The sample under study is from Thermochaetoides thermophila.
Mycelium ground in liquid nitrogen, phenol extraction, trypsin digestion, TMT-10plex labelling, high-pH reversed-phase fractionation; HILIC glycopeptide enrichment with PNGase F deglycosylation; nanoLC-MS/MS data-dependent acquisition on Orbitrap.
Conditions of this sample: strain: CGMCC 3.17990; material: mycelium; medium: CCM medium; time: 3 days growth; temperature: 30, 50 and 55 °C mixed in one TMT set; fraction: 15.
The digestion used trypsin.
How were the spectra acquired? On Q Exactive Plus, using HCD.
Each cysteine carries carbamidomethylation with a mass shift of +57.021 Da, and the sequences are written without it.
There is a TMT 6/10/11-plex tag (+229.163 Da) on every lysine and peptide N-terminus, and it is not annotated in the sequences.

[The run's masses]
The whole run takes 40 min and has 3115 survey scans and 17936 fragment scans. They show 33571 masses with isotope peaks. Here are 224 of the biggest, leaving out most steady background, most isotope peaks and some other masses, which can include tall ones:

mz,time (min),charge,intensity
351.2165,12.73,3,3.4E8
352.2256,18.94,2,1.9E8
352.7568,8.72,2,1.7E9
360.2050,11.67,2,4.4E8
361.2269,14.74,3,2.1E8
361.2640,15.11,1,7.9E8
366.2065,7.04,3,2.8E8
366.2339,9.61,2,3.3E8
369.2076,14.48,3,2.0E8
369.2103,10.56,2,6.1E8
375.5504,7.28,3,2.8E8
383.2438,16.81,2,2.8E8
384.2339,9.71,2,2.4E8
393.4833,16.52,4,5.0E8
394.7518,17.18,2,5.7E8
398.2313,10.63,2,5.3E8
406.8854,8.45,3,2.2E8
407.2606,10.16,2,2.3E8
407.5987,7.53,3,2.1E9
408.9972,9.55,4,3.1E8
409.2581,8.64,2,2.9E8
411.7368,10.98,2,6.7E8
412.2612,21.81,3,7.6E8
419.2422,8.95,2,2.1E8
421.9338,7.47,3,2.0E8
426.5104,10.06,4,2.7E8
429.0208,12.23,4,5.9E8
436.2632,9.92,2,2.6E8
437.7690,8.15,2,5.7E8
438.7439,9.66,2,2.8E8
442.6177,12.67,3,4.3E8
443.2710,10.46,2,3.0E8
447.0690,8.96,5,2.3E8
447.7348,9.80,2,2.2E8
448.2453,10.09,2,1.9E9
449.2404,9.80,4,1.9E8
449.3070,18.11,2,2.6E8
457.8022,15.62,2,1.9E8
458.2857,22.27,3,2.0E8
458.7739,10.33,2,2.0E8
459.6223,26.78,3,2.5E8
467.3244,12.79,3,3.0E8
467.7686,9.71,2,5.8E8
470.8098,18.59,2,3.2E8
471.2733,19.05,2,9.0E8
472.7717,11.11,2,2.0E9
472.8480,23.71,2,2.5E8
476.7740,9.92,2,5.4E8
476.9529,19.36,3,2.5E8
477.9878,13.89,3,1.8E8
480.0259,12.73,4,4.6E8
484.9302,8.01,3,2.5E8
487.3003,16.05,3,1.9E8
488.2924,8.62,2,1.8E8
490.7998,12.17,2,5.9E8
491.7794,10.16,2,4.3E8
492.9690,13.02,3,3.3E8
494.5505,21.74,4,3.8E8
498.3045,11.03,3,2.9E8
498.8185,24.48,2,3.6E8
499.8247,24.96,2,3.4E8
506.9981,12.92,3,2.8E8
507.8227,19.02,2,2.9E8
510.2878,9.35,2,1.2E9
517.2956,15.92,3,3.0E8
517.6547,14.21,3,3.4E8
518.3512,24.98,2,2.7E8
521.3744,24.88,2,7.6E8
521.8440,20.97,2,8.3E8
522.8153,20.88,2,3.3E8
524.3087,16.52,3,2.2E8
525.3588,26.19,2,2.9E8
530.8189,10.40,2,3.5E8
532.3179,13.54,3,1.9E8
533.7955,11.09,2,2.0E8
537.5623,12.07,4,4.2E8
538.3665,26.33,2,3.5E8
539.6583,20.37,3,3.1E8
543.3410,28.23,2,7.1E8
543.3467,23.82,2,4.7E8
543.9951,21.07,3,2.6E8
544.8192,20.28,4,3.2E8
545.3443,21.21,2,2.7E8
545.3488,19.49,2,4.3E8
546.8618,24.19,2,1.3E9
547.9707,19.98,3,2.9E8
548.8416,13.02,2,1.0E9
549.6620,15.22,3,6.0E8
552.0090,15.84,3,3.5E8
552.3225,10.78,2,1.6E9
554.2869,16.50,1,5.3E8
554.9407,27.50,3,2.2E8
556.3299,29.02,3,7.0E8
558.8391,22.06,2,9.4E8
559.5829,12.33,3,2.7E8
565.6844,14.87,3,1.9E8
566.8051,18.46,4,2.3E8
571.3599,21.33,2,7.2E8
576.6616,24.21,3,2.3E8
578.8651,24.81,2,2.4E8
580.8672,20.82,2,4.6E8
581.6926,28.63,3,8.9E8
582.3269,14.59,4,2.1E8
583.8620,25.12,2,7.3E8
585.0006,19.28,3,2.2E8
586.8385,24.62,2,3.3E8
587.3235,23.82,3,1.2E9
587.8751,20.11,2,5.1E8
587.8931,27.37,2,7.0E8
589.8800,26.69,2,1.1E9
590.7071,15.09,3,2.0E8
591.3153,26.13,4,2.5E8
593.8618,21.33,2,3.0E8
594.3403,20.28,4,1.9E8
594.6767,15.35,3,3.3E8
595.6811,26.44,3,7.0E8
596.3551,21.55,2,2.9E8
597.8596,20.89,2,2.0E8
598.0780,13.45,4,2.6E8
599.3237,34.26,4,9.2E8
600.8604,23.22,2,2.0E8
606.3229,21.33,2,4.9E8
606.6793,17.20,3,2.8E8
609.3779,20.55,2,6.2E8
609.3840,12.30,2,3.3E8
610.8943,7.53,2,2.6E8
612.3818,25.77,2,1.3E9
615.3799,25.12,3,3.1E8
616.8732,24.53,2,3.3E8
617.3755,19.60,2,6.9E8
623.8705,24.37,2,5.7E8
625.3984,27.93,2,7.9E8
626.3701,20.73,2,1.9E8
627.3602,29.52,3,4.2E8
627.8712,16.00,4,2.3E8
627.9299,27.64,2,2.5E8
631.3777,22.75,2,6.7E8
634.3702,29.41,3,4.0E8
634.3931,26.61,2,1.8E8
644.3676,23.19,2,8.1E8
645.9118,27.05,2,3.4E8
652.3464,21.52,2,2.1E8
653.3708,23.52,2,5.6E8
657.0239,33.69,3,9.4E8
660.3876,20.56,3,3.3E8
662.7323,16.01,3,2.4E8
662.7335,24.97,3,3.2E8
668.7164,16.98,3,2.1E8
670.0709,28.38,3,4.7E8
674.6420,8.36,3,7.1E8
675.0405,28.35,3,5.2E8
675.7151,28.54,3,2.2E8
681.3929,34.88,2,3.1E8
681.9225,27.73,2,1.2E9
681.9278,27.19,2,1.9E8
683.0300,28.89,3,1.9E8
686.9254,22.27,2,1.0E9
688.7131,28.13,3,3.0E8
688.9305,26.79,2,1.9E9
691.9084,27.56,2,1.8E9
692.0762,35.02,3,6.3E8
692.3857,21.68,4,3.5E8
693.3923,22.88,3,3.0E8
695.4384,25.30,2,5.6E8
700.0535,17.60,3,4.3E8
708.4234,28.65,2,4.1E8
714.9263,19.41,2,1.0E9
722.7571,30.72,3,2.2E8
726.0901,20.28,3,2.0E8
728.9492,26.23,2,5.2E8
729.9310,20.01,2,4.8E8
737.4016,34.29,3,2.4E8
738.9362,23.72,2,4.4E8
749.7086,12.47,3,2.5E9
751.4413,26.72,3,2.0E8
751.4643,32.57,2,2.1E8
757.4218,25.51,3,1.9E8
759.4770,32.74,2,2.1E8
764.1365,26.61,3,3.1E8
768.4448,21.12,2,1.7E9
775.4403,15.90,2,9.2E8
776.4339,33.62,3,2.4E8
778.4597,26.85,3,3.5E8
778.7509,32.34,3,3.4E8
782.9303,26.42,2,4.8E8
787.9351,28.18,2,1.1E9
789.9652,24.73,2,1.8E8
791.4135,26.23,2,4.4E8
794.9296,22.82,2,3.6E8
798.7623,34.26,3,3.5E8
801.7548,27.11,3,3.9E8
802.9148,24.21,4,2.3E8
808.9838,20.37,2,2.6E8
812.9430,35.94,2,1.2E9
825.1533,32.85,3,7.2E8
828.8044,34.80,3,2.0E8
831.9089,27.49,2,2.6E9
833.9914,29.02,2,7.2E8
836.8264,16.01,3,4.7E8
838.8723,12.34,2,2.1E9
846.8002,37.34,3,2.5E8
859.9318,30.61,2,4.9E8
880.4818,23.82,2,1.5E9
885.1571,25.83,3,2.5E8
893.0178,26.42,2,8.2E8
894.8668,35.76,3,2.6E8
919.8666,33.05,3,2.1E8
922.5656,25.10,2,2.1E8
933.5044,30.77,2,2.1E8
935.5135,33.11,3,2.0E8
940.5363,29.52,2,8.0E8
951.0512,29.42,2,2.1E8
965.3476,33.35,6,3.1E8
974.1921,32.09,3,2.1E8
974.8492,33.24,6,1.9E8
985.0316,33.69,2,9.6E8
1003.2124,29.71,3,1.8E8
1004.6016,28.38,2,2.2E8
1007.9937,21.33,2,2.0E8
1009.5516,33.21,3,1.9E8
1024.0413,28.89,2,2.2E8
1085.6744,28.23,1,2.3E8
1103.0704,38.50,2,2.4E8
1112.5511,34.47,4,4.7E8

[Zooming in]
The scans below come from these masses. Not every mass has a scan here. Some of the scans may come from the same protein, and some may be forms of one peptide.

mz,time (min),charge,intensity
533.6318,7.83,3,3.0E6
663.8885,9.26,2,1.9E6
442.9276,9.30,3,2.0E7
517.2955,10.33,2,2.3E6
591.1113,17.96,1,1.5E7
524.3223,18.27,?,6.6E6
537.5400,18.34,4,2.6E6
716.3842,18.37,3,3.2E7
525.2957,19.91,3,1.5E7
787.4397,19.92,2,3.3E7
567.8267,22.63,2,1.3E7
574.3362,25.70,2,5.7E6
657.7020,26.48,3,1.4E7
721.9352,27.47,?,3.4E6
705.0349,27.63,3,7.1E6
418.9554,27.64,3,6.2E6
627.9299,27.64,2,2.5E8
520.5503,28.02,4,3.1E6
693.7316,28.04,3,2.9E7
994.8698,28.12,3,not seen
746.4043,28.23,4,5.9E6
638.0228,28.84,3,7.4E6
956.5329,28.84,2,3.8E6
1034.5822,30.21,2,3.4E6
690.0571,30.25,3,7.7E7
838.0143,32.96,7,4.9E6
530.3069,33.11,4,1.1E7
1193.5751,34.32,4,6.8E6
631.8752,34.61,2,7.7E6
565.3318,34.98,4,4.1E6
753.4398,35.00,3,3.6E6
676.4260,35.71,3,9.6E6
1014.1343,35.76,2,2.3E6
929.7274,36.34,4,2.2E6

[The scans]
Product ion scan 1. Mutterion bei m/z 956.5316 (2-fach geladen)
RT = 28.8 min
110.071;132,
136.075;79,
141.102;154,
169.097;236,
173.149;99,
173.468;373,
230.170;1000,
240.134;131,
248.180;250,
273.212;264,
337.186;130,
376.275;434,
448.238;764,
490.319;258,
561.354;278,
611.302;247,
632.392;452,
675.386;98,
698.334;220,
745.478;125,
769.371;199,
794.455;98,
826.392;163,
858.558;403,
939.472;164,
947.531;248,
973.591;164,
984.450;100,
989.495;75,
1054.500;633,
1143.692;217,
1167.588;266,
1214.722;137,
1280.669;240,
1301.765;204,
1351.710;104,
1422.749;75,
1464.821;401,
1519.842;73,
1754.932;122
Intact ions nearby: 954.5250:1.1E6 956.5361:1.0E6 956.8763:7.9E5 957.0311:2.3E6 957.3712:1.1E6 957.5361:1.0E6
Interpreted peaks: {"136.08": "immonium Y", "230.17": "tag ion", "376.28": "y1", "448.24": "b1", "490.32": "y2", "561.35": "y3", "611.30": "b2", "632.39": "y4", "698.33": "b3", "745.48": "y5", "769.37": "b4", "826.39": "b5", "858.56": "y6", "939.47": "b6", "947.53": "precursor-18(2+)", "973.59": "y7", "1054.50": "b7", "1143.69": "y9", "1167.59": "b8", "1214.72": "y10", "1280.67": "b9", "1301.77": "y11", "1351.71": "b10", "1422.75": "b11", "1464.82": "y12"}
Candidate: W(diox)YSAGLDLIAANK
Probability correct: 90%
From: UDP-N-acetylglucosamine diphosphorylase (CTHT_0058610, G0SCW5, Chaetomium thermophilum)

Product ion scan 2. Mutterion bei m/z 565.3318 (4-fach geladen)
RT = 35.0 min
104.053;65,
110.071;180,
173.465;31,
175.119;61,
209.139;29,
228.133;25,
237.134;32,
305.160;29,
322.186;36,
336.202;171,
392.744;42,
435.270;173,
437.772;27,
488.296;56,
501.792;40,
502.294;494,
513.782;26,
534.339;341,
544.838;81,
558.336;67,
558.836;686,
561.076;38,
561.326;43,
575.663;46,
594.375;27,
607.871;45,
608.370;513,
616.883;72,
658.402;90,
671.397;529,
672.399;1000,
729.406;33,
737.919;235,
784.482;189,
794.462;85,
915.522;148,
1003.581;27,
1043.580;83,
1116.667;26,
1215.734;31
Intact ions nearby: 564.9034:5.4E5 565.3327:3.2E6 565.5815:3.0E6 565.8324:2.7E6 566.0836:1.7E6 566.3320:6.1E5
Interpreted peaks: {"104.05": "immonium M", "110.07": "immonium H", "175.12": "y1", "209.14": "internal-HV-28", "228.13": "internal-VQ", "237.13": "internal-HV", "305.16": "y2-17", "322.19": "y2", "336.20": "y5(2+)", "392.74": "y6(2+)", "435.27": "y3", "437.77": "b4(2+)", "502.29": "b5(2+)", "513.78": "y8-17(2+)", "534.34": "y4", "558.84": "b6(2+)", "561.08": "precursor-17(4+)", "561.33": "precursor-17(4+) isotope", "575.66": "b11(3+)", "608.37": "b7(2+)", "671.40": "y5", "672.40": "b8(2+)", "729.41": "b9-17(2+)", "737.92": "b9(2+)", "784.48": "y6", "794.46": "b10(2+)", "915.52": "y7", "1003.58": "b5", "1043.58": "y8", "1116.67": "b6", "1215.73": "b7"}
Candidate: KEASEIVQMLHVLFR
Probability correct: 99%
From: Nitronate monooxygenase domain-containing protein (CTHT_0074680, G0SI66, Chaetomium thermophilum)

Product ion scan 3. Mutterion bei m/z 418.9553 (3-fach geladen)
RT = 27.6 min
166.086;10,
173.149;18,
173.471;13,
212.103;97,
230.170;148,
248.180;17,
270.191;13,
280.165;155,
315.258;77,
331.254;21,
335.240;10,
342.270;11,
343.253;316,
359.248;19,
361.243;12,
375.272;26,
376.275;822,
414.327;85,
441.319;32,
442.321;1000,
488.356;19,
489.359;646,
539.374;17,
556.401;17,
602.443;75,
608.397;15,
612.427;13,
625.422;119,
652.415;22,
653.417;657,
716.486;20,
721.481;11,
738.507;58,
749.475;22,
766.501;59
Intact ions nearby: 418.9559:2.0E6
Interpreted peaks: {"212.10": "internal-PN", "230.17": "tag ion", "315.26": "a1", "343.25": "b1", "359.25": "y1-17", "376.28": "y1", "414.33": "a2", "442.32": "b2", "489.36": "y2", "539.37": "b3", "602.44": "y3", "625.42": "a4", "653.42": "b4", "716.49": "y4", "738.51": "a5", "749.48": "b5-17", "766.50": "b5"}
Candidate: LVPNILK
Probability correct: 99%
From: Carboxypeptidase (CTHT_0026440, G0S6J5, Chaetomium thermophilum)

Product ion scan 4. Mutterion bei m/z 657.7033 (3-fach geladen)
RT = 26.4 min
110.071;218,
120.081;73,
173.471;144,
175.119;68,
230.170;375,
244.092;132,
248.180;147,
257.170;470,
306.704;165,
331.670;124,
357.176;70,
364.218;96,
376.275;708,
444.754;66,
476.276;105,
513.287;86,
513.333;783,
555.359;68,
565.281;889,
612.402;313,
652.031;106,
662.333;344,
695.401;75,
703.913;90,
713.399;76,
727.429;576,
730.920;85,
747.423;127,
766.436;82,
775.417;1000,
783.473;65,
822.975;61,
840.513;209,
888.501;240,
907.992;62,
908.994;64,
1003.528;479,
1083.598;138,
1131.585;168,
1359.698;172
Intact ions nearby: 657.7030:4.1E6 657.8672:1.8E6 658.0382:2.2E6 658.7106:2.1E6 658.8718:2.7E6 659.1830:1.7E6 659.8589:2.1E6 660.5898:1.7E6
Interpreted peaks: {"110.07": "immonium H", "230.17": "tag ion", "244.09": "internal-DQ", "257.17": "y2(2+)", "306.70": "y3(2+)", "357.18": "internal-LDQ", "364.22": "y4(2+)", "376.28": "y1", "476.28": "y6-17(2+)", "513.33": "y2", "565.28": "b3", "612.40": "y3", "652.03": "precursor-17(3+)", "662.33": "b4", "695.40": "y10-17(2+)", "703.91": "y10(2+)", "727.43": "y4", "747.42": "a5", "775.42": "b5", "840.51": "y5", "888.50": "b6", "1003.53": "b7", "1083.60": "y7", "1131.59": "b8", "1359.70": "b10"}
Candidate: YGDPLLDQLDVHK
Probability correct: 99%
From: FCP1 homology domain-containing protein (CTHT_0056880, G0SCE0, Chaetomium thermophilum)

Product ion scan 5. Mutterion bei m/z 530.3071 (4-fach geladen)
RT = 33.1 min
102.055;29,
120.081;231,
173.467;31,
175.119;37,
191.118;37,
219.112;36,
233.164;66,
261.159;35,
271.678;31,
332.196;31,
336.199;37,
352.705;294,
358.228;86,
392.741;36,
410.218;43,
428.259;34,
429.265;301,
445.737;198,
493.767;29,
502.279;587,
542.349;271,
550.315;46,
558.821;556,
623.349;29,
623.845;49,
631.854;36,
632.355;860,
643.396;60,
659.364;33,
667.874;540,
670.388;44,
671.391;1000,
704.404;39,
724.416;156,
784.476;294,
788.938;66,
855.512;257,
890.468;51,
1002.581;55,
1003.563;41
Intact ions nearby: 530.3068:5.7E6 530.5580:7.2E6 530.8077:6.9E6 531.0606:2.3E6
Interpreted peaks: {"102.06": "immonium E", "175.12": "y1", "358.23": "b1", "428.26": "internal-AISR", "429.27": "b2", "493.77": "y9-17(2+)", "542.35": "b3"}
Candidate: QAISRISESLSTLQQAR isolated at M+1
Probability correct: 65%
From: Kinetochore protein Spc24 (CTHT_0030010, G0S8I5, Chaetomium thermophilum), if the peptide is right

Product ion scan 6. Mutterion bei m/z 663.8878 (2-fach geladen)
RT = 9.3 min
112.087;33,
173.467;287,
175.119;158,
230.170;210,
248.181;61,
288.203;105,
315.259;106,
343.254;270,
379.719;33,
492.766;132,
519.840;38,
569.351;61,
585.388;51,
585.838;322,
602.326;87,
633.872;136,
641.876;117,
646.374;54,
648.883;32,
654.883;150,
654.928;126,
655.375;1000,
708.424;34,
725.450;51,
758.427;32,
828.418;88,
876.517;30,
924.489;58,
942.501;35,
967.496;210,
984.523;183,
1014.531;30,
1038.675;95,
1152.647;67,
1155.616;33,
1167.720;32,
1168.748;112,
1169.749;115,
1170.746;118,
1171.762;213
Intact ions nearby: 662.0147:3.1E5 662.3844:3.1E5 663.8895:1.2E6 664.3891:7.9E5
Interpreted peaks: {"112.09": "immonium R-17", "175.12": "y1", "230.17": "tag ion", "315.26": "a1", "343.25": "b1", "379.72": "y7(2+)", "492.77": "y9(2+)", "569.35": "b3", "602.33": "y6", "654.88": "precursor-18(2+)", "655.38": "precursor-17(2+)", "708.42": "b4-17", "725.45": "b4", "758.43": "y7", "876.52": "b6-17", "967.50": "y9-17", "984.52": "y9"}
Candidate: IPERPATASR
Probability correct: 90%
From: FCP1 homology domain-containing protein (CTHT_0056880, G0SCE0, Chaetomium thermophilum)

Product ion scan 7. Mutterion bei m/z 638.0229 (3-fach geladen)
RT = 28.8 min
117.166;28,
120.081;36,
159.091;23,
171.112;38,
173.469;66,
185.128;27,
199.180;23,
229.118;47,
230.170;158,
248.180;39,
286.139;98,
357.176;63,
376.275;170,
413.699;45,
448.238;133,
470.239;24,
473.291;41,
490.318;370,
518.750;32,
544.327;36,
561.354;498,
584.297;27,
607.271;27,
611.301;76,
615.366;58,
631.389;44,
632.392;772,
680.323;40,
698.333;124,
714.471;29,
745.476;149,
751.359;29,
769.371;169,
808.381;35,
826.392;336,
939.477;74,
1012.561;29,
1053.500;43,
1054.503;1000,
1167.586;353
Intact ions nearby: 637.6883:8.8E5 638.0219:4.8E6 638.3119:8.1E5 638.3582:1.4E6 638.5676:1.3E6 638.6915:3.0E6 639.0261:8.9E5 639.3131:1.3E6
The same neutral mass as scan 1, in a different charge state and at about the same time. Shared peaks include that scan's b6, b7, b8, y1, y2, y3, y4 and y5.
Interpreted peaks: {"159.09": "immonium W", "171.11": "internal-GL", "185.13": "internal-IA", "229.12": "internal-LD", "230.17": "tag ion", "286.14": "internal-GLD", "357.18": "internal-AGLD", "376.28": "y1", "448.24": "b1", "473.29": "y2-17", "490.32": "y2", "544.33": "y3-17", "561.35": "y3", "611.30": "b2", "615.37": "y4-17", "632.39": "y4", "680.32": "b3-18", "698.33": "b3", "745.48": "y5", "751.36": "b4-18", "769.37": "b4", "808.38": "b5-18", "826.39": "b5", "939.48": "b6", "1054.50": "b7", "1167.59": "b8"}
Candidate: W(diox)YSAGLDLIAANK
Probability correct: 90%
From: UDP-N-acetylglucosamine diphosphorylase (CTHT_0058610, G0SCW5, Chaetomium thermophilum)

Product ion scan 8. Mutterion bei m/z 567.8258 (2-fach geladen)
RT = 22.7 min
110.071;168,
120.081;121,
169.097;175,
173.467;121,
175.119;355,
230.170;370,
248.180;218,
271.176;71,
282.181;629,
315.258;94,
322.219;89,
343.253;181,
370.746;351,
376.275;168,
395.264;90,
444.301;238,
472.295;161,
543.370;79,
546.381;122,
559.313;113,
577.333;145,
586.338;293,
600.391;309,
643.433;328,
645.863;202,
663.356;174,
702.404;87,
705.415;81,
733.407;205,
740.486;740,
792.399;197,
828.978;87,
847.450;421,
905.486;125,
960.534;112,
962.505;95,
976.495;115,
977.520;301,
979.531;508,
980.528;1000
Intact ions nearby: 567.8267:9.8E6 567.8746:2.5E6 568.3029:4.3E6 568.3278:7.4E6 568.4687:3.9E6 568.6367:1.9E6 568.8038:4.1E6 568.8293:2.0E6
Interpreted peaks: {"120.08": "immonium F", "175.12": "y1", "230.17": "tag ion", "271.18": "y2-17", "315.26": "a1", "343.25": "b1", "444.30": "a2", "472.30": "b2", "559.31": "precursor-17(2+)", "586.34": "b3", "663.36": "y5", "705.42": "a4", "733.41": "b4", "792.40": "y6", "847.45": "b5", "960.53": "b6"}
Candidate: LENFNLR
Probability correct: 99%
From: Carboxypeptidase (CTHT_0026440, G0S6J5, Chaetomium thermophilum)

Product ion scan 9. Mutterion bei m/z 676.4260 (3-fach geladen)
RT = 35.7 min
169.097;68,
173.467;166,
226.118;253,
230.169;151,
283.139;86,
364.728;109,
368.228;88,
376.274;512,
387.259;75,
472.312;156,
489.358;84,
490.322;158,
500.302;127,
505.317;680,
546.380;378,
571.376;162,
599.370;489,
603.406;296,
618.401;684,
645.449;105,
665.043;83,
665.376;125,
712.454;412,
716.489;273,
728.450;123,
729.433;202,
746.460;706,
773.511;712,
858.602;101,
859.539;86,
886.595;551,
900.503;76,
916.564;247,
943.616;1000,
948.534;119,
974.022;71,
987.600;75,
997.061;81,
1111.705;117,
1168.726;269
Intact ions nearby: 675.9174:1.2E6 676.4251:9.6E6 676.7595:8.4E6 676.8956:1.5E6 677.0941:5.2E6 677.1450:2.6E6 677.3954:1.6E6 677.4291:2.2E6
Interpreted peaks: {"169.10": "internal-PA", "226.12": "internal-GPA", "230.17": "tag ion", "283.14": "internal-GPAG", "364.73": "y4-18(2+)", "376.27": "y1", "472.31": "b2-18", "490.32": "b2", "505.32": "y2", "603.41": "b3", "618.40": "y3", "716.49": "b4", "728.45": "y4-18", "729.43": "y4-17", "746.46": "y4", "773.51": "b5", "858.60": "a6", "859.54": "y5", "886.60": "b6", "916.56": "y6", "943.62": "b7", "987.60": "y7", "1111.71": "b9", "1168.73": "b10"}
Candidate: LFILGLGPAGIQLEK
Probability correct: 99%
From: Peroxin-7 (CTHT_0033090, G0S5I6, Chaetomium thermophilum)

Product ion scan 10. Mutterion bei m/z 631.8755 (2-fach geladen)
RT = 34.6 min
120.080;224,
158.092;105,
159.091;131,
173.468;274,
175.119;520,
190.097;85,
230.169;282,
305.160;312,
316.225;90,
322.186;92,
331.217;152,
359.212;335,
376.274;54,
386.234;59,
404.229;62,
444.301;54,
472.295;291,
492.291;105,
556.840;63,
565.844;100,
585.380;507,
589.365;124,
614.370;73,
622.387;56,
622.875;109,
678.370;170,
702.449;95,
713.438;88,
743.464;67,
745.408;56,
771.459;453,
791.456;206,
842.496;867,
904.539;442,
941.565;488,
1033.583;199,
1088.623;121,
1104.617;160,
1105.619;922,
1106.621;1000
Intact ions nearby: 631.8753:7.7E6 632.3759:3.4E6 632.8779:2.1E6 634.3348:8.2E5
Interpreted peaks: {"120.08": "immonium F", "158.09": "y1-17", "159.09": "immonium W", "175.12": "y1", "230.17": "tag ion", "305.16": "y2-17", "322.19": "y2", "331.22": "a1", "359.21": "b1", "404.23": "y3-17", "444.30": "a2", "472.30": "b2", "492.29": "y4", "585.38": "b3", "622.88": "precursor-18(2+)", "678.37": "y5", "743.46": "a4", "771.46": "b4", "791.46": "y6", "842.50": "b5", "904.54": "y7", "941.57": "b6", "1088.62": "b7"}
Candidate: ELLWAVFR
Probability correct: 99%
From: Glutamyl-tRNA(Gln) amidotransferase subunit B, mitochondrial (CTHT_0000490, G0RXV1, Chaetomium thermophilum)

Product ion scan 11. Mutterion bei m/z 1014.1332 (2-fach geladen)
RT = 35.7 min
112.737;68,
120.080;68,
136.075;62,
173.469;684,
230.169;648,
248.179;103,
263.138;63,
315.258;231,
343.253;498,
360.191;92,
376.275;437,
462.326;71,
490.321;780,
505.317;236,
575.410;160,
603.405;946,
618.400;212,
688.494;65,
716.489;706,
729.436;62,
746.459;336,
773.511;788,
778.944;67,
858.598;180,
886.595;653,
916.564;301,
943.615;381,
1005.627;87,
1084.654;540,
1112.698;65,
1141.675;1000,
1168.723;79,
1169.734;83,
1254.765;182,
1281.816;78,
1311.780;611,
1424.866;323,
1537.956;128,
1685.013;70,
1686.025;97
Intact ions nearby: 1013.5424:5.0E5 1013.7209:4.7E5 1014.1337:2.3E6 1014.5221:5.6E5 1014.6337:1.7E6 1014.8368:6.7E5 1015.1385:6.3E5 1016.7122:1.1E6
The same neutral mass as scan 9, in a different charge state and at about the same time. Recurring here: that scan's b6, b7, b10, y1, y2, y3, y4 and y6.
Interpreted peaks: {"120.08": "immonium F", "230.17": "tag ion", "315.26": "a1", "343.25": "b1", "376.28": "y1", "462.33": "a2", "490.32": "b2", "505.32": "y2", "575.41": "a3", "603.41": "b3", "618.40": "y3", "688.49": "a4", "716.49": "b4", "729.44": "y4-17", "746.46": "y4", "773.51": "b5", "858.60": "a6", "886.60": "b6", "916.56": "y6", "943.62": "b7", "1005.63": "precursor-17(2+)", "1084.65": "y8", "1141.68": "y9", "1168.72": "b10", "1169.73": "b10 isotope", "1254.77": "y10", "1281.82": "b11", "1311.78": "y11", "1424.87": "y12", "1537.96": "y13", "1685.01": "y14", "1686.03": "y14 isotope"}
Candidate: LFILGLGPAGIQLEK
Probability correct: 99%
From: Peroxin-7 (CTHT_0033090, G0S5I6, Chaetomium thermophilum)

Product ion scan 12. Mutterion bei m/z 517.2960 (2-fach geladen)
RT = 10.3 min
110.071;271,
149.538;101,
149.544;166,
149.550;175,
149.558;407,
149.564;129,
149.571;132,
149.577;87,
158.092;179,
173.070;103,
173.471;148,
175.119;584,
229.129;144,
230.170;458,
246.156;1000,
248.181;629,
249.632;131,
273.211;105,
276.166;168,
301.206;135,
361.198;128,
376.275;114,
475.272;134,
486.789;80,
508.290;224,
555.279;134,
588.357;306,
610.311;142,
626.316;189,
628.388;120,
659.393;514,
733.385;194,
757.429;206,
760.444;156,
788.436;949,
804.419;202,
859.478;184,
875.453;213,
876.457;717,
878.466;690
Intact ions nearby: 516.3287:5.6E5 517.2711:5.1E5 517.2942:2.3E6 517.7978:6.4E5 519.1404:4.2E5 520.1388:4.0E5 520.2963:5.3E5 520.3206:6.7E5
Interpreted peaks: {"158.09": "y1-17", "175.12": "y1", "229.13": "y2-17", "230.17": "tag ion", "246.16": "y2", "273.21": "a1", "301.21": "b1", "475.27": "b3", "508.29": "precursor-18(2+)", "588.36": "b4", "659.39": "b5", "733.39": "y7", "760.44": "a6", "788.44": "b6", "859.48": "b7"}
Candidate: ASSLAEAR
Probability correct: 99%
From: Inhibitor of growth protein N-terminal histone-binding domain-containing protein (CTHT_0025240, G0S5X2, Chaetomium thermophilum)

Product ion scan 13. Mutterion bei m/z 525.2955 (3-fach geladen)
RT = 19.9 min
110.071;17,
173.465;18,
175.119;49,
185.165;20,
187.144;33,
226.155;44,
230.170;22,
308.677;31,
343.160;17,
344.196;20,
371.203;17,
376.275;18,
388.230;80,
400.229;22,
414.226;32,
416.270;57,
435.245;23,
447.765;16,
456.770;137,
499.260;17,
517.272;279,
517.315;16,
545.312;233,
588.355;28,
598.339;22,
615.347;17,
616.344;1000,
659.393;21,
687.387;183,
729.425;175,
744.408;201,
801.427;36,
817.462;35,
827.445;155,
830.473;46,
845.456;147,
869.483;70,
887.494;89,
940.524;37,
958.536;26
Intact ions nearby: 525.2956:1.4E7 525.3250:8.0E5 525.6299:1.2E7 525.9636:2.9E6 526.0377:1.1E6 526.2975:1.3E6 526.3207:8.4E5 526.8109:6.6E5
Interpreted peaks: {"175.12": "y1", "230.17": "tag ion", "308.68": "y5(2+)", "343.16": "internal-VEN", "371.20": "y3-17", "388.23": "y3", "416.27": "b2", "435.25": "y8-18(2+)", "499.26": "y4-18", "517.27": "y4", "517.32": "a3", "545.31": "b3", "588.36": "a4", "598.34": "b4-18", "616.34": "b4", "659.39": "a5", "687.39": "b5", "729.43": "y6", "744.41": "b6", "817.46": "a7", "827.45": "b7-18", "830.47": "y7", "845.46": "b7", "869.48": "y8-18", "887.49": "y8", "940.52": "b8-18", "958.54": "b8"}
Candidate: SVEAAGTIVENVR
Probability correct: 99%
From: Nitronate monooxygenase domain-containing protein (CTHT_0074680, G0SI66, Chaetomium thermophilum)

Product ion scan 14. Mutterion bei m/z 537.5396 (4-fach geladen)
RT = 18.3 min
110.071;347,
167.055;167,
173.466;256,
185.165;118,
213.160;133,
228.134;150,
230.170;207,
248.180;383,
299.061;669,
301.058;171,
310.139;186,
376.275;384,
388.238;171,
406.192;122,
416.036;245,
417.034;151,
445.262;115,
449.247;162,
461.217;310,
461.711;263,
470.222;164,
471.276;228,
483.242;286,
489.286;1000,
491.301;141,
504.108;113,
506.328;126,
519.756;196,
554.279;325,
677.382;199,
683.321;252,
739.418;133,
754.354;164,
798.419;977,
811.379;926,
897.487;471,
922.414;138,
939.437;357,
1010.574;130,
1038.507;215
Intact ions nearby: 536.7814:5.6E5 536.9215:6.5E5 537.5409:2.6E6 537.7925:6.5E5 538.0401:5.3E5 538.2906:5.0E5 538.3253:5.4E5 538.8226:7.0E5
Interpreted peaks: {"110.07": "immonium H", "185.17": "internal-VL-28", "213.16": "internal-VL", "228.13": "internal-VQ", "230.17": "tag ion", "310.14": "internal-PPD", "388.24": "b2", "406.19": "y9(2+)", "461.22": "y10-18(2+)", "461.71": "y10-17(2+)", "470.22": "y10(2+)", "471.28": "b3-18", "483.24": "y5", "489.29": "b3", "519.76": "y11(2+)", "554.28": "y6", "683.32": "y7", "754.35": "y8", "798.42": "b6", "811.38": "y9", "897.49": "b7", "922.41": "y10-17", "939.44": "y10", "1010.57": "b8", "1038.51": "y11"}
Candidate: SATPPDVLVVQGAEAGGHGR
Probability correct: 99%
From: Nitronate monooxygenase domain-containing protein (CTHT_0074680, G0SI66, Chaetomium thermophilum)

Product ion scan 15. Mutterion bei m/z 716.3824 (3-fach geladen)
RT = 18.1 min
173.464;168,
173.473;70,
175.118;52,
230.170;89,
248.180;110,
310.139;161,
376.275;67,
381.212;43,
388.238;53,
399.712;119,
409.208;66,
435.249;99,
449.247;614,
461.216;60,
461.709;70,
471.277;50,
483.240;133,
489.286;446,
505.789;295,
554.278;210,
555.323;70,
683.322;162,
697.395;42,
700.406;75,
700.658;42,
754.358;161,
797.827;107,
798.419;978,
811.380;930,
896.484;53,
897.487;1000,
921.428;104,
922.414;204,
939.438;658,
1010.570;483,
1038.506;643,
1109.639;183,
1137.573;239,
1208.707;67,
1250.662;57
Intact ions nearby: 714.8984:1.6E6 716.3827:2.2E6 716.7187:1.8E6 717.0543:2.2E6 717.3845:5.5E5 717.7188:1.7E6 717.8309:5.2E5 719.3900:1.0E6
Same neutral mass as scan 14, at another charge and at about the same time. Recurring here: that scan's b8, y5, y6, y7, y8, y9, y10 and y11.
Interpreted peaks: {"175.12": "y1", "230.17": "tag ion", "310.14": "internal-PPD", "388.24": "b2", "409.21": "internal-PPDV", "461.22": "y10-18(2+)", "461.71": "y10-17(2+)", "471.28": "b3-18", "483.24": "y5", "489.29": "b3", "554.28": "y6", "683.32": "y7", "754.36": "y8", "798.42": "b6", "811.38": "y9", "897.49": "b7", "921.43": "y10-18", "922.41": "y10-17", "939.44": "y10", "1010.57": "b8", "1038.51": "y11", "1109.64": "b9", "1137.57": "y12", "1208.71": "b10", "1250.66": "y13"}
Candidate: SATPPDVLVVQGAEAGGHGR
Probability correct: 99%
From: Nitronate monooxygenase domain-containing protein (CTHT_0074680, G0SI66, Chaetomium thermophilum)

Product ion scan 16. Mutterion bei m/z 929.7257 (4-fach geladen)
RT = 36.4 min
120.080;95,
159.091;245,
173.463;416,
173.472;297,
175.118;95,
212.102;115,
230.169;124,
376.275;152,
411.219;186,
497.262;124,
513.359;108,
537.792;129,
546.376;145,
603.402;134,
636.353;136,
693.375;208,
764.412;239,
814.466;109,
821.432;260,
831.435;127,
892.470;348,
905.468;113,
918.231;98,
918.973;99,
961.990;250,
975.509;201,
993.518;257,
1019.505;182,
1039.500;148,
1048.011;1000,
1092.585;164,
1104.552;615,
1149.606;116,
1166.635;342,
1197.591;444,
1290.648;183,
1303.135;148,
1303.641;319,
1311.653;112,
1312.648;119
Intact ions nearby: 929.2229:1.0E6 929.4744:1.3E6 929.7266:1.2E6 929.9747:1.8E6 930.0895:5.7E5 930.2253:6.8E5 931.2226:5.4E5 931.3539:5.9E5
Interpreted peaks: nothing assigned
Candidate: unknown

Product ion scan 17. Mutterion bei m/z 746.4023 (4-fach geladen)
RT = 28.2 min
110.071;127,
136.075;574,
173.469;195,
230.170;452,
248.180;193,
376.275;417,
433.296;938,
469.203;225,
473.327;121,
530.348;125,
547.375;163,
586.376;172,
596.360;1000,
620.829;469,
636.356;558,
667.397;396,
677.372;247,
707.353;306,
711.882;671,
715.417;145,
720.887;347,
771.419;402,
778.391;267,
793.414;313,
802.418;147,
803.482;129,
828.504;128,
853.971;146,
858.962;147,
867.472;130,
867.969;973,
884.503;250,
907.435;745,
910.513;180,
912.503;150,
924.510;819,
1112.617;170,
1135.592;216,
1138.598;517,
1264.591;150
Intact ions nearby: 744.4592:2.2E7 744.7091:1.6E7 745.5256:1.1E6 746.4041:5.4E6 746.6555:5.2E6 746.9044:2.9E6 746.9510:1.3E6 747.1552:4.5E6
Interpreted peaks: {"136.08": "immonium Y", "230.17": "tag ion", "376.28": "y1", "433.30": "y2", "469.20": "internal-PGANE", "586.38": "internal-DLK", "596.36": "y3", "667.40": "y4", "707.35": "b4", "715.42": "internal-EDLK", "778.39": "b5", "858.96": "b11-18(2+)", "867.97": "b11(2+)", "907.44": "b6", "924.51": "b12(2+)", "1135.59": "y9", "1264.59": "b9"}
Candidate: SFNEAELEDLKLPGANEAYGK
Probability correct: 99%
From: Carboxypeptidase (CTHT_0026440, G0S6J5, Chaetomium thermophilum)

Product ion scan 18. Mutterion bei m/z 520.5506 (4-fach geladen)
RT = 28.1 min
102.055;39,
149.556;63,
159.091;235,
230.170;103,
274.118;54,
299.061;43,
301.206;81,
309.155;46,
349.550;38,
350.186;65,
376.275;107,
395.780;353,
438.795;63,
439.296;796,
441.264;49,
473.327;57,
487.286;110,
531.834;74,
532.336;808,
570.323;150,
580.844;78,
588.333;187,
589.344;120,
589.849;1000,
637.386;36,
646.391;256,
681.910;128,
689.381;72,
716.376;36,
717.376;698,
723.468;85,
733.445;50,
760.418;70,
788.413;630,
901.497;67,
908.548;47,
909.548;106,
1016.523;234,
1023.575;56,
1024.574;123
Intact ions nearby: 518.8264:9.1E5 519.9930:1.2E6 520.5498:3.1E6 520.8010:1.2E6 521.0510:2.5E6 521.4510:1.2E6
Interpreted peaks: {"102.06": "immonium E", "159.09": "immonium W", "230.17": "tag ion", "274.12": "internal-WS", "301.21": "b1", "376.28": "y1", "395.78": "y3(2+)", "439.30": "y4(2+)", "487.29": "b2", "532.34": "y5(2+)", "570.32": "b3-18", "580.84": "y6-18(2+)", "588.33": "b3", "589.85": "y6(2+)", "637.39": "y7-18(2+)", "646.39": "y7(2+)", "681.91": "y8(2+)", "689.38": "a4", "717.38": "b4", "760.42": "a5", "788.41": "b5", "901.50": "b6", "1016.52": "b7"}
Candidate: AWTEALDWSGKK
Probability correct: 99%
From: Carboxypeptidase (CTHT_0026440, G0S6J5, Chaetomium thermophilum)

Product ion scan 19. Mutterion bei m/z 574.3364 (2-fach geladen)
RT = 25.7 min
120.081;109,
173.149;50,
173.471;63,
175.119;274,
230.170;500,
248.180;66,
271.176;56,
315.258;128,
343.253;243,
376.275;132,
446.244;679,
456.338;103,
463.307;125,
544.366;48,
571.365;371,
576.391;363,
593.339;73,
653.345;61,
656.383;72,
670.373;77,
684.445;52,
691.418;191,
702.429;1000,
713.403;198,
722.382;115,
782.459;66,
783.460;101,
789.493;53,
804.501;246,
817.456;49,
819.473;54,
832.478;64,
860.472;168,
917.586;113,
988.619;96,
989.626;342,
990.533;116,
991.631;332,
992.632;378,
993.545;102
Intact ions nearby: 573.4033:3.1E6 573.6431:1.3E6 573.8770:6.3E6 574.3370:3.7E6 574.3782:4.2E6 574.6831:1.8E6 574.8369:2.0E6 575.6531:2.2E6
Interpreted peaks: {"120.08": "immonium F", "175.12": "y1", "230.17": "tag ion", "271.18": "y2-17", "446.24": "b2", "656.38": "b4", "702.43": "y6", "713.40": "b5", "817.46": "y7", "832.48": "a6", "860.47": "b6"}
Candidate: TDPIGFLR
Probability correct: 99%
From: Acyltransferase-like protein (CTHT_0031150, G0S4J1, Chaetomium thermophilum)

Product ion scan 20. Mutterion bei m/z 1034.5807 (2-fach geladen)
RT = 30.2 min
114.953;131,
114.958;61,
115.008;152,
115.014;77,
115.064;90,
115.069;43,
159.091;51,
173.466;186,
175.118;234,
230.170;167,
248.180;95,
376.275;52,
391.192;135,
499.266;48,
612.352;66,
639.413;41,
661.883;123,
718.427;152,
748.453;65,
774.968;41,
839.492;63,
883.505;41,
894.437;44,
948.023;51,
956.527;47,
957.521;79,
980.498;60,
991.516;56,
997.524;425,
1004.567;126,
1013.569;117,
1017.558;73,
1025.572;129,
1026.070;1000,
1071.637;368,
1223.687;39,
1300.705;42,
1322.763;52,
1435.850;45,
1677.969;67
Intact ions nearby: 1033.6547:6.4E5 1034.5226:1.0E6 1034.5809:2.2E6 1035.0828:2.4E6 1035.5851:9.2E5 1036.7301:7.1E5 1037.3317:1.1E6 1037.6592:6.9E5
Interpreted peaks: {"175.12": "y1", "230.17": "tag ion", "391.19": "y3", "612.35": "b9(2+)", "639.41": "b4", "661.88": "b10(2+)", "718.43": "b11(2+)", "774.97": "b12(2+)", "839.49": "b13(2+)", "980.50": "b7-17", "997.52": "b7", "1025.57": "precursor-18(2+)", "1026.07": "precursor-17(2+)", "1071.64": "y9", "1223.69": "b9", "1300.71": "y11", "1322.76": "b10", "1435.85": "b11", "1677.97": "b13"}
Candidate: GPVRENDILVLLESER
Probability correct: 99%
From: 40S ribosomal protein S28-like protein (CTHT_0046470, G0S9M9, Chaetomium thermophilum)

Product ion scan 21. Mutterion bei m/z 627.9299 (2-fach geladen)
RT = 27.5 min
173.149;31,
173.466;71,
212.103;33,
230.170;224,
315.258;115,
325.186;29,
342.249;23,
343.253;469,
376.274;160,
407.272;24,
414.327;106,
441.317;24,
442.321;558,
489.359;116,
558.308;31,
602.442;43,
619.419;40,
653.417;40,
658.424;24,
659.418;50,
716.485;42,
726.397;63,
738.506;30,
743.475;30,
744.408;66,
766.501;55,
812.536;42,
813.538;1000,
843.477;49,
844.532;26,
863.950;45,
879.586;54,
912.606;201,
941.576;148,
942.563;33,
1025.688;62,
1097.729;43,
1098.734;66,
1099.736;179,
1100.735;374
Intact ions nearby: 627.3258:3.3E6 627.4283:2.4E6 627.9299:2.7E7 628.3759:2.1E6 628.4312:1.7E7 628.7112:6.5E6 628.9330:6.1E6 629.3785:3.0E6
Same neutral mass as scan 3, in a different charge state and at about the same time. Recurring here: that scan's b1, b2, b4, b5, y1, y2, y3 and y4.
Interpreted peaks: {"212.10": "internal-PN", "230.17": "tag ion", "315.26": "a1", "325.19": "internal-PNI", "343.25": "b1", "376.27": "y1", "407.27": "y5(2+)", "414.33": "a2", "442.32": "b2", "489.36": "y2", "602.44": "y3", "619.42": "precursor-17(2+)", "653.42": "b4", "716.49": "y4", "738.51": "a5", "766.50": "b5", "813.54": "y5", "879.59": "b6", "912.61": "y6"}
Candidate: LVPNILK
Probability correct: 99%
From: Carboxypeptidase (CTHT_0026440, G0S6J5, Chaetomium thermophilum)

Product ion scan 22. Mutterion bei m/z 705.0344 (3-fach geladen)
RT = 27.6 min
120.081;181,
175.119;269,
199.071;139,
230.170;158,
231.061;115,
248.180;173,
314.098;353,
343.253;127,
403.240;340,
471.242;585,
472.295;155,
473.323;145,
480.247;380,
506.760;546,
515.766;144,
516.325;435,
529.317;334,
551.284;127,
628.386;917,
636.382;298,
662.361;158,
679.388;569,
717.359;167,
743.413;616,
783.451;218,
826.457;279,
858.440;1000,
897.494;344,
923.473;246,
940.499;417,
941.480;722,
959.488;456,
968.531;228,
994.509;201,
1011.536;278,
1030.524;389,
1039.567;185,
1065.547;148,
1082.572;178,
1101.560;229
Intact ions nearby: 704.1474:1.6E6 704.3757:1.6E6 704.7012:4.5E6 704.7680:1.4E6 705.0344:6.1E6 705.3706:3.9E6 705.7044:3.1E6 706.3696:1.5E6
Interpreted peaks: nothing assigned
Candidate: no confident match

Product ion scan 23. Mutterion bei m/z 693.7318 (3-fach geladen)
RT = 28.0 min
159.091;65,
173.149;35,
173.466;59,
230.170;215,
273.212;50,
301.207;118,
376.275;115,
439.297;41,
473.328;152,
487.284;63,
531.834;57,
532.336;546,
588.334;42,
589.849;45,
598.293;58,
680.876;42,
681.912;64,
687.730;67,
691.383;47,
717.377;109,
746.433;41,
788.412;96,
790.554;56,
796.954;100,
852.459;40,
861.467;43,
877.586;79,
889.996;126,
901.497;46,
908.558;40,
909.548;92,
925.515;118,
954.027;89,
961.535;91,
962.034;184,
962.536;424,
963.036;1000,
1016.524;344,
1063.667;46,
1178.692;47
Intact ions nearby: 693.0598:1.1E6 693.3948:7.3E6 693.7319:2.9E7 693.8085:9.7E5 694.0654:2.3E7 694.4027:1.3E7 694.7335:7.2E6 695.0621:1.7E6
Same neutral mass as scan 18, at another charge and at about the same time. Recurring here: that scan's b5, b6, b7, y1, y4(2+), y5(2+), y6(2+) and y8(2+).
Interpreted peaks: {"159.09": "immonium W", "230.17": "tag ion", "273.21": "a1", "301.21": "b1", "376.28": "y1", "439.30": "y4(2+)", "487.28": "b2", "532.34": "y5(2+)", "588.33": "b3", "589.85": "y6(2+)", "681.91": "y8(2+)", "687.73": "precursor-18(3+)", "717.38": "b4", "746.43": "y9(2+)", "788.41": "b5", "790.55": "y3", "796.95": "y10(2+)", "852.46": "b11(2+)", "877.59": "y4", "890.00": "y11(2+)", "901.50": "b6", "1016.52": "b7", "1063.67": "y5", "1178.69": "y6"}
Candidate: AWTEALDWSGKK
Probability correct: 99%
From: Carboxypeptidase (CTHT_0026440, G0S6J5, Chaetomium thermophilum)

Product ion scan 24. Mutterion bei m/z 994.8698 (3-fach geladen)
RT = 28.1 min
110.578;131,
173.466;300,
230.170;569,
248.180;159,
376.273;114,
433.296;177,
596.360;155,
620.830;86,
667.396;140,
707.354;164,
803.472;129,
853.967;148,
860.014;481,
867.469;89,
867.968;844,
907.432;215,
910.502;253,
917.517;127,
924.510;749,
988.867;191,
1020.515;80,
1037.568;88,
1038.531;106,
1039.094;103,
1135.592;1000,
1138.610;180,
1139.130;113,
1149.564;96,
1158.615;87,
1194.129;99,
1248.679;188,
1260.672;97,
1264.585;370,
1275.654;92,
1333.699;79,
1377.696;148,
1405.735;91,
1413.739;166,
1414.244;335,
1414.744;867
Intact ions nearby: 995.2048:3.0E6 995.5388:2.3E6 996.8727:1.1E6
Same neutral mass as scan 17, at another charge and at about the same time. The peaks in common include that scan's b9, b11(2+), b12(2+), y1, y2, y3, y4 and y9.
Interpreted peaks: {"230.17": "tag ion", "376.27": "y1", "433.30": "y2", "596.36": "y3", "667.40": "y4", "707.35": "b4", "803.47": "y11(2+)", "860.01": "y12(2+)", "867.97": "b11(2+)", "907.43": "b6", "917.52": "y13(2+)", "924.51": "b12(2+)", "988.87": "precursor-18(3+)", "1020.52": "b7", "1038.53": "y8", "1135.59": "y9", "1138.61": "y17(2+)", "1149.56": "b8", "1158.62": "b17(2+)", "1194.13": "b18(2+)", "1248.68": "y10", "1264.59": "b9", "1275.65": "b19(2+)", "1333.70": "y20(2+)"}
Candidate: SFNEAELEDLKLPGANEAYGK
Probability correct: 99%
From: Carboxypeptidase (CTHT_0026440, G0S6J5, Chaetomium thermophilum)

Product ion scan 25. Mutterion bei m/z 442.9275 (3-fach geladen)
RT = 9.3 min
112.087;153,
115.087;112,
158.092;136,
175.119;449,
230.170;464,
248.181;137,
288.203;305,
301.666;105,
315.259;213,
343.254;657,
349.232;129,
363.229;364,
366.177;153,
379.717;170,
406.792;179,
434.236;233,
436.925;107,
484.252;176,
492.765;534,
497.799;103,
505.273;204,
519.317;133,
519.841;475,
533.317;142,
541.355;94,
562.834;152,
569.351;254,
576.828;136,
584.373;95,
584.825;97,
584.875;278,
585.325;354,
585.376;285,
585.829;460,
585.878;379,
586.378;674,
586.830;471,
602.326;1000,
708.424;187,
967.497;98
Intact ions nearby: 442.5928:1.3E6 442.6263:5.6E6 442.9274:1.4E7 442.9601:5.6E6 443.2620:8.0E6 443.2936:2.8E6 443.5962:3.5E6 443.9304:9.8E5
The same neutral mass as scan 6, at another charge and at about the same time. Shared peaks include that scan's b1, b3, y1, y6, y7(2+) and y9(2+).
Interpreted peaks: {"112.09": "immonium R-17", "158.09": "y1-17", "175.12": "y1", "230.17": "tag ion", "301.67": "y6(2+)", "315.26": "a1", "343.25": "b1", "363.23": "b4(2+)", "379.72": "y7(2+)", "434.24": "y4", "436.93": "precursor-18(3+)", "484.25": "y9-17(2+)", "492.77": "y9(2+)", "497.80": "b7(2+)", "505.27": "y5", "533.32": "b8(2+)", "541.36": "a3", "569.35": "b3", "576.83": "b9(2+)", "602.33": "y6", "708.42": "b4-17", "967.50": "y9-17"}
Candidate: IPERPATASR
Probability correct: 99%
From: FCP1 homology domain-containing protein (CTHT_0056880, G0SCE0, Chaetomium thermophilum)

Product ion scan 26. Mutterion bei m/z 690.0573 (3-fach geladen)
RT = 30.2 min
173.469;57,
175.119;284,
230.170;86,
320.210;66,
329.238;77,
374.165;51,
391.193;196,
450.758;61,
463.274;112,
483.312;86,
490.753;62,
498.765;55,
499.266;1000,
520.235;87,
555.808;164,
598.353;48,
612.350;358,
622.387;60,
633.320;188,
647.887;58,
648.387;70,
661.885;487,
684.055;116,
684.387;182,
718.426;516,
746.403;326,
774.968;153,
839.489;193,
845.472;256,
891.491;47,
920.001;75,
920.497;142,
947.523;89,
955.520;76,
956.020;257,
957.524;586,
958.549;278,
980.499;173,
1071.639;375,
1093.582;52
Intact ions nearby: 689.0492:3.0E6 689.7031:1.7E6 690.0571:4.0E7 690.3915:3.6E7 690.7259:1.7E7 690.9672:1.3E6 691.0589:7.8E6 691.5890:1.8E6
Same neutral mass as scan 20, at another charge and at about the same time. The peaks in common include that scan's b9(2+), b10(2+), b11(2+), b12(2+), b13(2+), y1, y3 and y9.
Interpreted peaks: {"175.12": "y1", "230.17": "tag ion", "320.21": "b4(2+)", "374.17": "y3-17", "391.19": "y3", "483.31": "b3", "490.75": "b7-17(2+)", "499.27": "b7(2+)", "520.24": "y4", "555.81": "b8(2+)", "612.35": "b9(2+)", "622.39": "b4-17", "633.32": "y5", "661.89": "b10(2+)", "684.06": "precursor-18(3+)", "684.39": "precursor-17(3+)", "718.43": "b11(2+)", "746.40": "y6", "774.97": "b12(2+)", "839.49": "b13(2+)", "845.47": "y7", "891.49": "y15(2+)", "947.52": "b15(2+)", "958.55": "y8", "980.50": "b7-17", "1071.64": "y9", "1093.58": "b8-17"}
Candidate: GPVRENDILVLLESER
Probability correct: 99%
From: 40S ribosomal protein S28-like protein (CTHT_0046470, G0S9M9, Chaetomium thermophilum)

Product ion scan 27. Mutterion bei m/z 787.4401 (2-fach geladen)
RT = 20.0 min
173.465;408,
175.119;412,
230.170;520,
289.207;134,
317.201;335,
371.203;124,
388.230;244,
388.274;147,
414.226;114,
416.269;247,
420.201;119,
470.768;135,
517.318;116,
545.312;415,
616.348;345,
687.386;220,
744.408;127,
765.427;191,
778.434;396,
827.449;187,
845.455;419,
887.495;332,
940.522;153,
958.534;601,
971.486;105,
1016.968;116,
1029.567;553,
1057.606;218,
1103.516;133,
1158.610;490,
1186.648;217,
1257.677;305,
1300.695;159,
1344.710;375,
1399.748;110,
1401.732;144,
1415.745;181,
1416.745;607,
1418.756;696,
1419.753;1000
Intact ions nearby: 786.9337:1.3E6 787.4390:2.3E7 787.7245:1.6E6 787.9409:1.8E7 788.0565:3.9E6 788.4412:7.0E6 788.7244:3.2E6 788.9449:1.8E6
Same neutral mass as scan 13, in a different charge state and at about the same time. Shared peaks include scan 13's b4, b5, b6, b7, b8, y1, y3 and y8.
Interpreted peaks: {"175.12": "y1", "230.17": "tag ion", "289.21": "a1", "317.20": "b1", "371.20": "y3-17", "388.23": "y3", "388.27": "a2", "416.27": "b2", "470.77": "y9-18(2+)", "517.32": "a3", "545.31": "b3", "616.35": "b4", "687.39": "b5", "744.41": "b6", "778.43": "precursor-18(2+)", "827.45": "b7-18", "845.46": "b7", "887.50": "y8", "940.52": "b8-18", "958.53": "b8", "1029.57": "y10", "1057.61": "b9", "1158.61": "y11", "1186.65": "b10", "1257.68": "y12", "1300.70": "b11", "1399.75": "b12"}
Candidate: SVEAAGTIVENVR
Probability correct: 99%
From: Nitronate monooxygenase domain-containing protein (CTHT_0074680, G0SI66, Chaetomium thermophilum)

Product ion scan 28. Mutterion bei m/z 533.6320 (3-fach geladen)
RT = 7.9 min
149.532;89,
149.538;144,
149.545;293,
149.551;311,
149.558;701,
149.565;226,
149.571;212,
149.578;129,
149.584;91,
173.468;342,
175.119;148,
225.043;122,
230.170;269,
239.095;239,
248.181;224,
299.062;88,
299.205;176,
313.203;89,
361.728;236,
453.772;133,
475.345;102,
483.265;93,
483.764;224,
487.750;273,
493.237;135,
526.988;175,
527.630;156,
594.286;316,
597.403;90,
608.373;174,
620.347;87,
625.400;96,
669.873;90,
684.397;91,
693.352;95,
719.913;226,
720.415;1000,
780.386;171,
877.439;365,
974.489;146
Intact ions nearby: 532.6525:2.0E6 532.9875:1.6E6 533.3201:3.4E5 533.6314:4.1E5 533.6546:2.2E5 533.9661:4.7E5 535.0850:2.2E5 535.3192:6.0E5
Interpreted peaks: {"175.12": "y1", "230.17": "tag ion", "313.20": "b4(2+)", "361.73": "b5(2+)", "453.77": "b7(2+)", "487.75": "y10(2+)", "493.24": "y5", "527.63": "precursor-18(3+)", "594.29": "y6", "597.40": "a4", "608.37": "b4-17", "625.40": "b4", "693.35": "y7", "780.39": "y8", "877.44": "y9", "974.49": "y10"}
Candidate: RPAAPPSVTSGSSR
Probability correct: 99%
From: PB1 domain-containing protein (CTHT_0071400, G0SFM7, Chaetomium thermophilum)

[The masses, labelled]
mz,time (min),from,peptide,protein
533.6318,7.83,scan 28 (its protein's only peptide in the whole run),RPAAPPSVTSGSSR,PB1 domain-containing protein (G0SFM7) (rests on one peptide)
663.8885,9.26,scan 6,IPERPATASR,FCP1 homology domain-containing protein (G0SCE0)
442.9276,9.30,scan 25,IPERPATASR,FCP1 homology domain-containing protein (G0SCE0)
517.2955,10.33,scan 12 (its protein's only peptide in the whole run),ASSLAEAR,Inhibitor of growth protein N-terminal histone-binding domain-containing protein (G0S5X2) (rests on one peptide)
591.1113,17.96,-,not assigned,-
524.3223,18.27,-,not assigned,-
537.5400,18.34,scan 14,SATPPDVLVVQGAEAGGHGR,Nitronate monooxygenase domain-containing protein (G0SI66)
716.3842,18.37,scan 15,SATPPDVLVVQGAEAGGHGR,Nitronate monooxygenase domain-containing protein (G0SI66)
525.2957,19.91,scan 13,SVEAAGTIVENVR,Nitronate monooxygenase domain-containing protein (G0SI66)
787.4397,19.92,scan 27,SVEAAGTIVENVR,Nitronate monooxygenase domain-containing protein (G0SI66)
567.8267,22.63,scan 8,LENFNLR,Carboxypeptidase (G0S6J5)
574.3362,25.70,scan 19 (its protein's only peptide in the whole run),TDPIGFLR,Acyltransferase-like protein (G0S4J1) (rests on one peptide)
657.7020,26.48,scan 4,YGDPLLDQLDVHK,FCP1 homology domain-containing protein (G0SCE0)
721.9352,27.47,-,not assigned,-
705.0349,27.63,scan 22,not assigned,-
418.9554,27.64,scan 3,LVPNILK,Carboxypeptidase (G0S6J5)
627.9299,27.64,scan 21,LVPNILK,Carboxypeptidase (G0S6J5)
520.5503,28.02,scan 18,AWTEALDWSGKK,Carboxypeptidase (G0S6J5)
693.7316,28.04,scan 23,AWTEALDWSGKK,Carboxypeptidase (G0S6J5)
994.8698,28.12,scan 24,SFNEAELEDLKLPGANEAYGK,Carboxypeptidase (G0S6J5)
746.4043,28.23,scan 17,SFNEAELEDLKLPGANEAYGK,Carboxypeptidase (G0S6J5)
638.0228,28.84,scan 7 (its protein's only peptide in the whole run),W(diox)YSAGLDLIAANK,UDP-N-acetylglucosamine diphosphorylase (G0SCW5) (rests on one peptide)
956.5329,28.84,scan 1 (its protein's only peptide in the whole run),W(diox)YSAGLDLIAANK,UDP-N-acetylglucosamine diphosphorylase (G0SCW5) (rests on one peptide)
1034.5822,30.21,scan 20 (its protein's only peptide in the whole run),GPVRENDILVLLESER,40S ribosomal protein S28-like protein (G0S9M9) (rests on one peptide)
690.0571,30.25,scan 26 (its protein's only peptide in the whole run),GPVRENDILVLLESER,40S ribosomal protein S28-like protein (G0S9M9) (rests on one peptide)
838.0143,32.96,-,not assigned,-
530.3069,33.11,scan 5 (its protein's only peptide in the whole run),QAISRISESLSTLQQAR isolated at M+1 (uncertain),"Kinetochore protein Spc24 (G0S8I5), if the peptide is right (rests on one peptide)"
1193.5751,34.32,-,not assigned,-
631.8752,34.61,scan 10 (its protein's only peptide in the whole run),ELLWAVFR,"Glutamyl-tRNA(Gln) amidotransferase subunit B, mitochondrial (G0RXV1) (rests on one peptide)"
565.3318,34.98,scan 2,KEASEIVQMLHVLFR,Nitronate monooxygenase domain-containing protein (G0SI66)
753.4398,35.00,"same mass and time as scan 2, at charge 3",KEASEIVQMLHVLFR,Nitronate monooxygenase domain-containing protein (G0SI66)
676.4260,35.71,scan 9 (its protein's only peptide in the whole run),LFILGLGPAGIQLEK,Peroxin-7 (G0S5I6) (rests on one peptide)
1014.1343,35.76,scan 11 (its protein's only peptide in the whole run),LFILGLGPAGIQLEK,Peroxin-7 (G0S5I6) (rests on one peptide)
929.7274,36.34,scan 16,not assigned,-

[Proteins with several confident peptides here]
- Scans 2, 13, 14, 15 and 27: 3 peptides of Nitronate monooxygenase domain-containing protein (CTHT_0074680, G0SI66, Chaetomium thermophilum). These scans cover residues 158-177 and 332-359 of its 359 residues.
- Scans 3, 8, 17, 18, 21, 23 and 24: 4 peptides of Carboxypeptidase (CTHT_0026440, G0S6J5, Chaetomium thermophilum). These scans cover residues 129-135, 452-458 and 480-512 of its 554 residues.
- Scans 4, 6 and 25: 2 peptides of FCP1 homology domain-containing protein (CTHT_0056880, G0SCE0, Chaetomium thermophilum). These scans cover residues 129-138 and 394-406 of its 496 residues.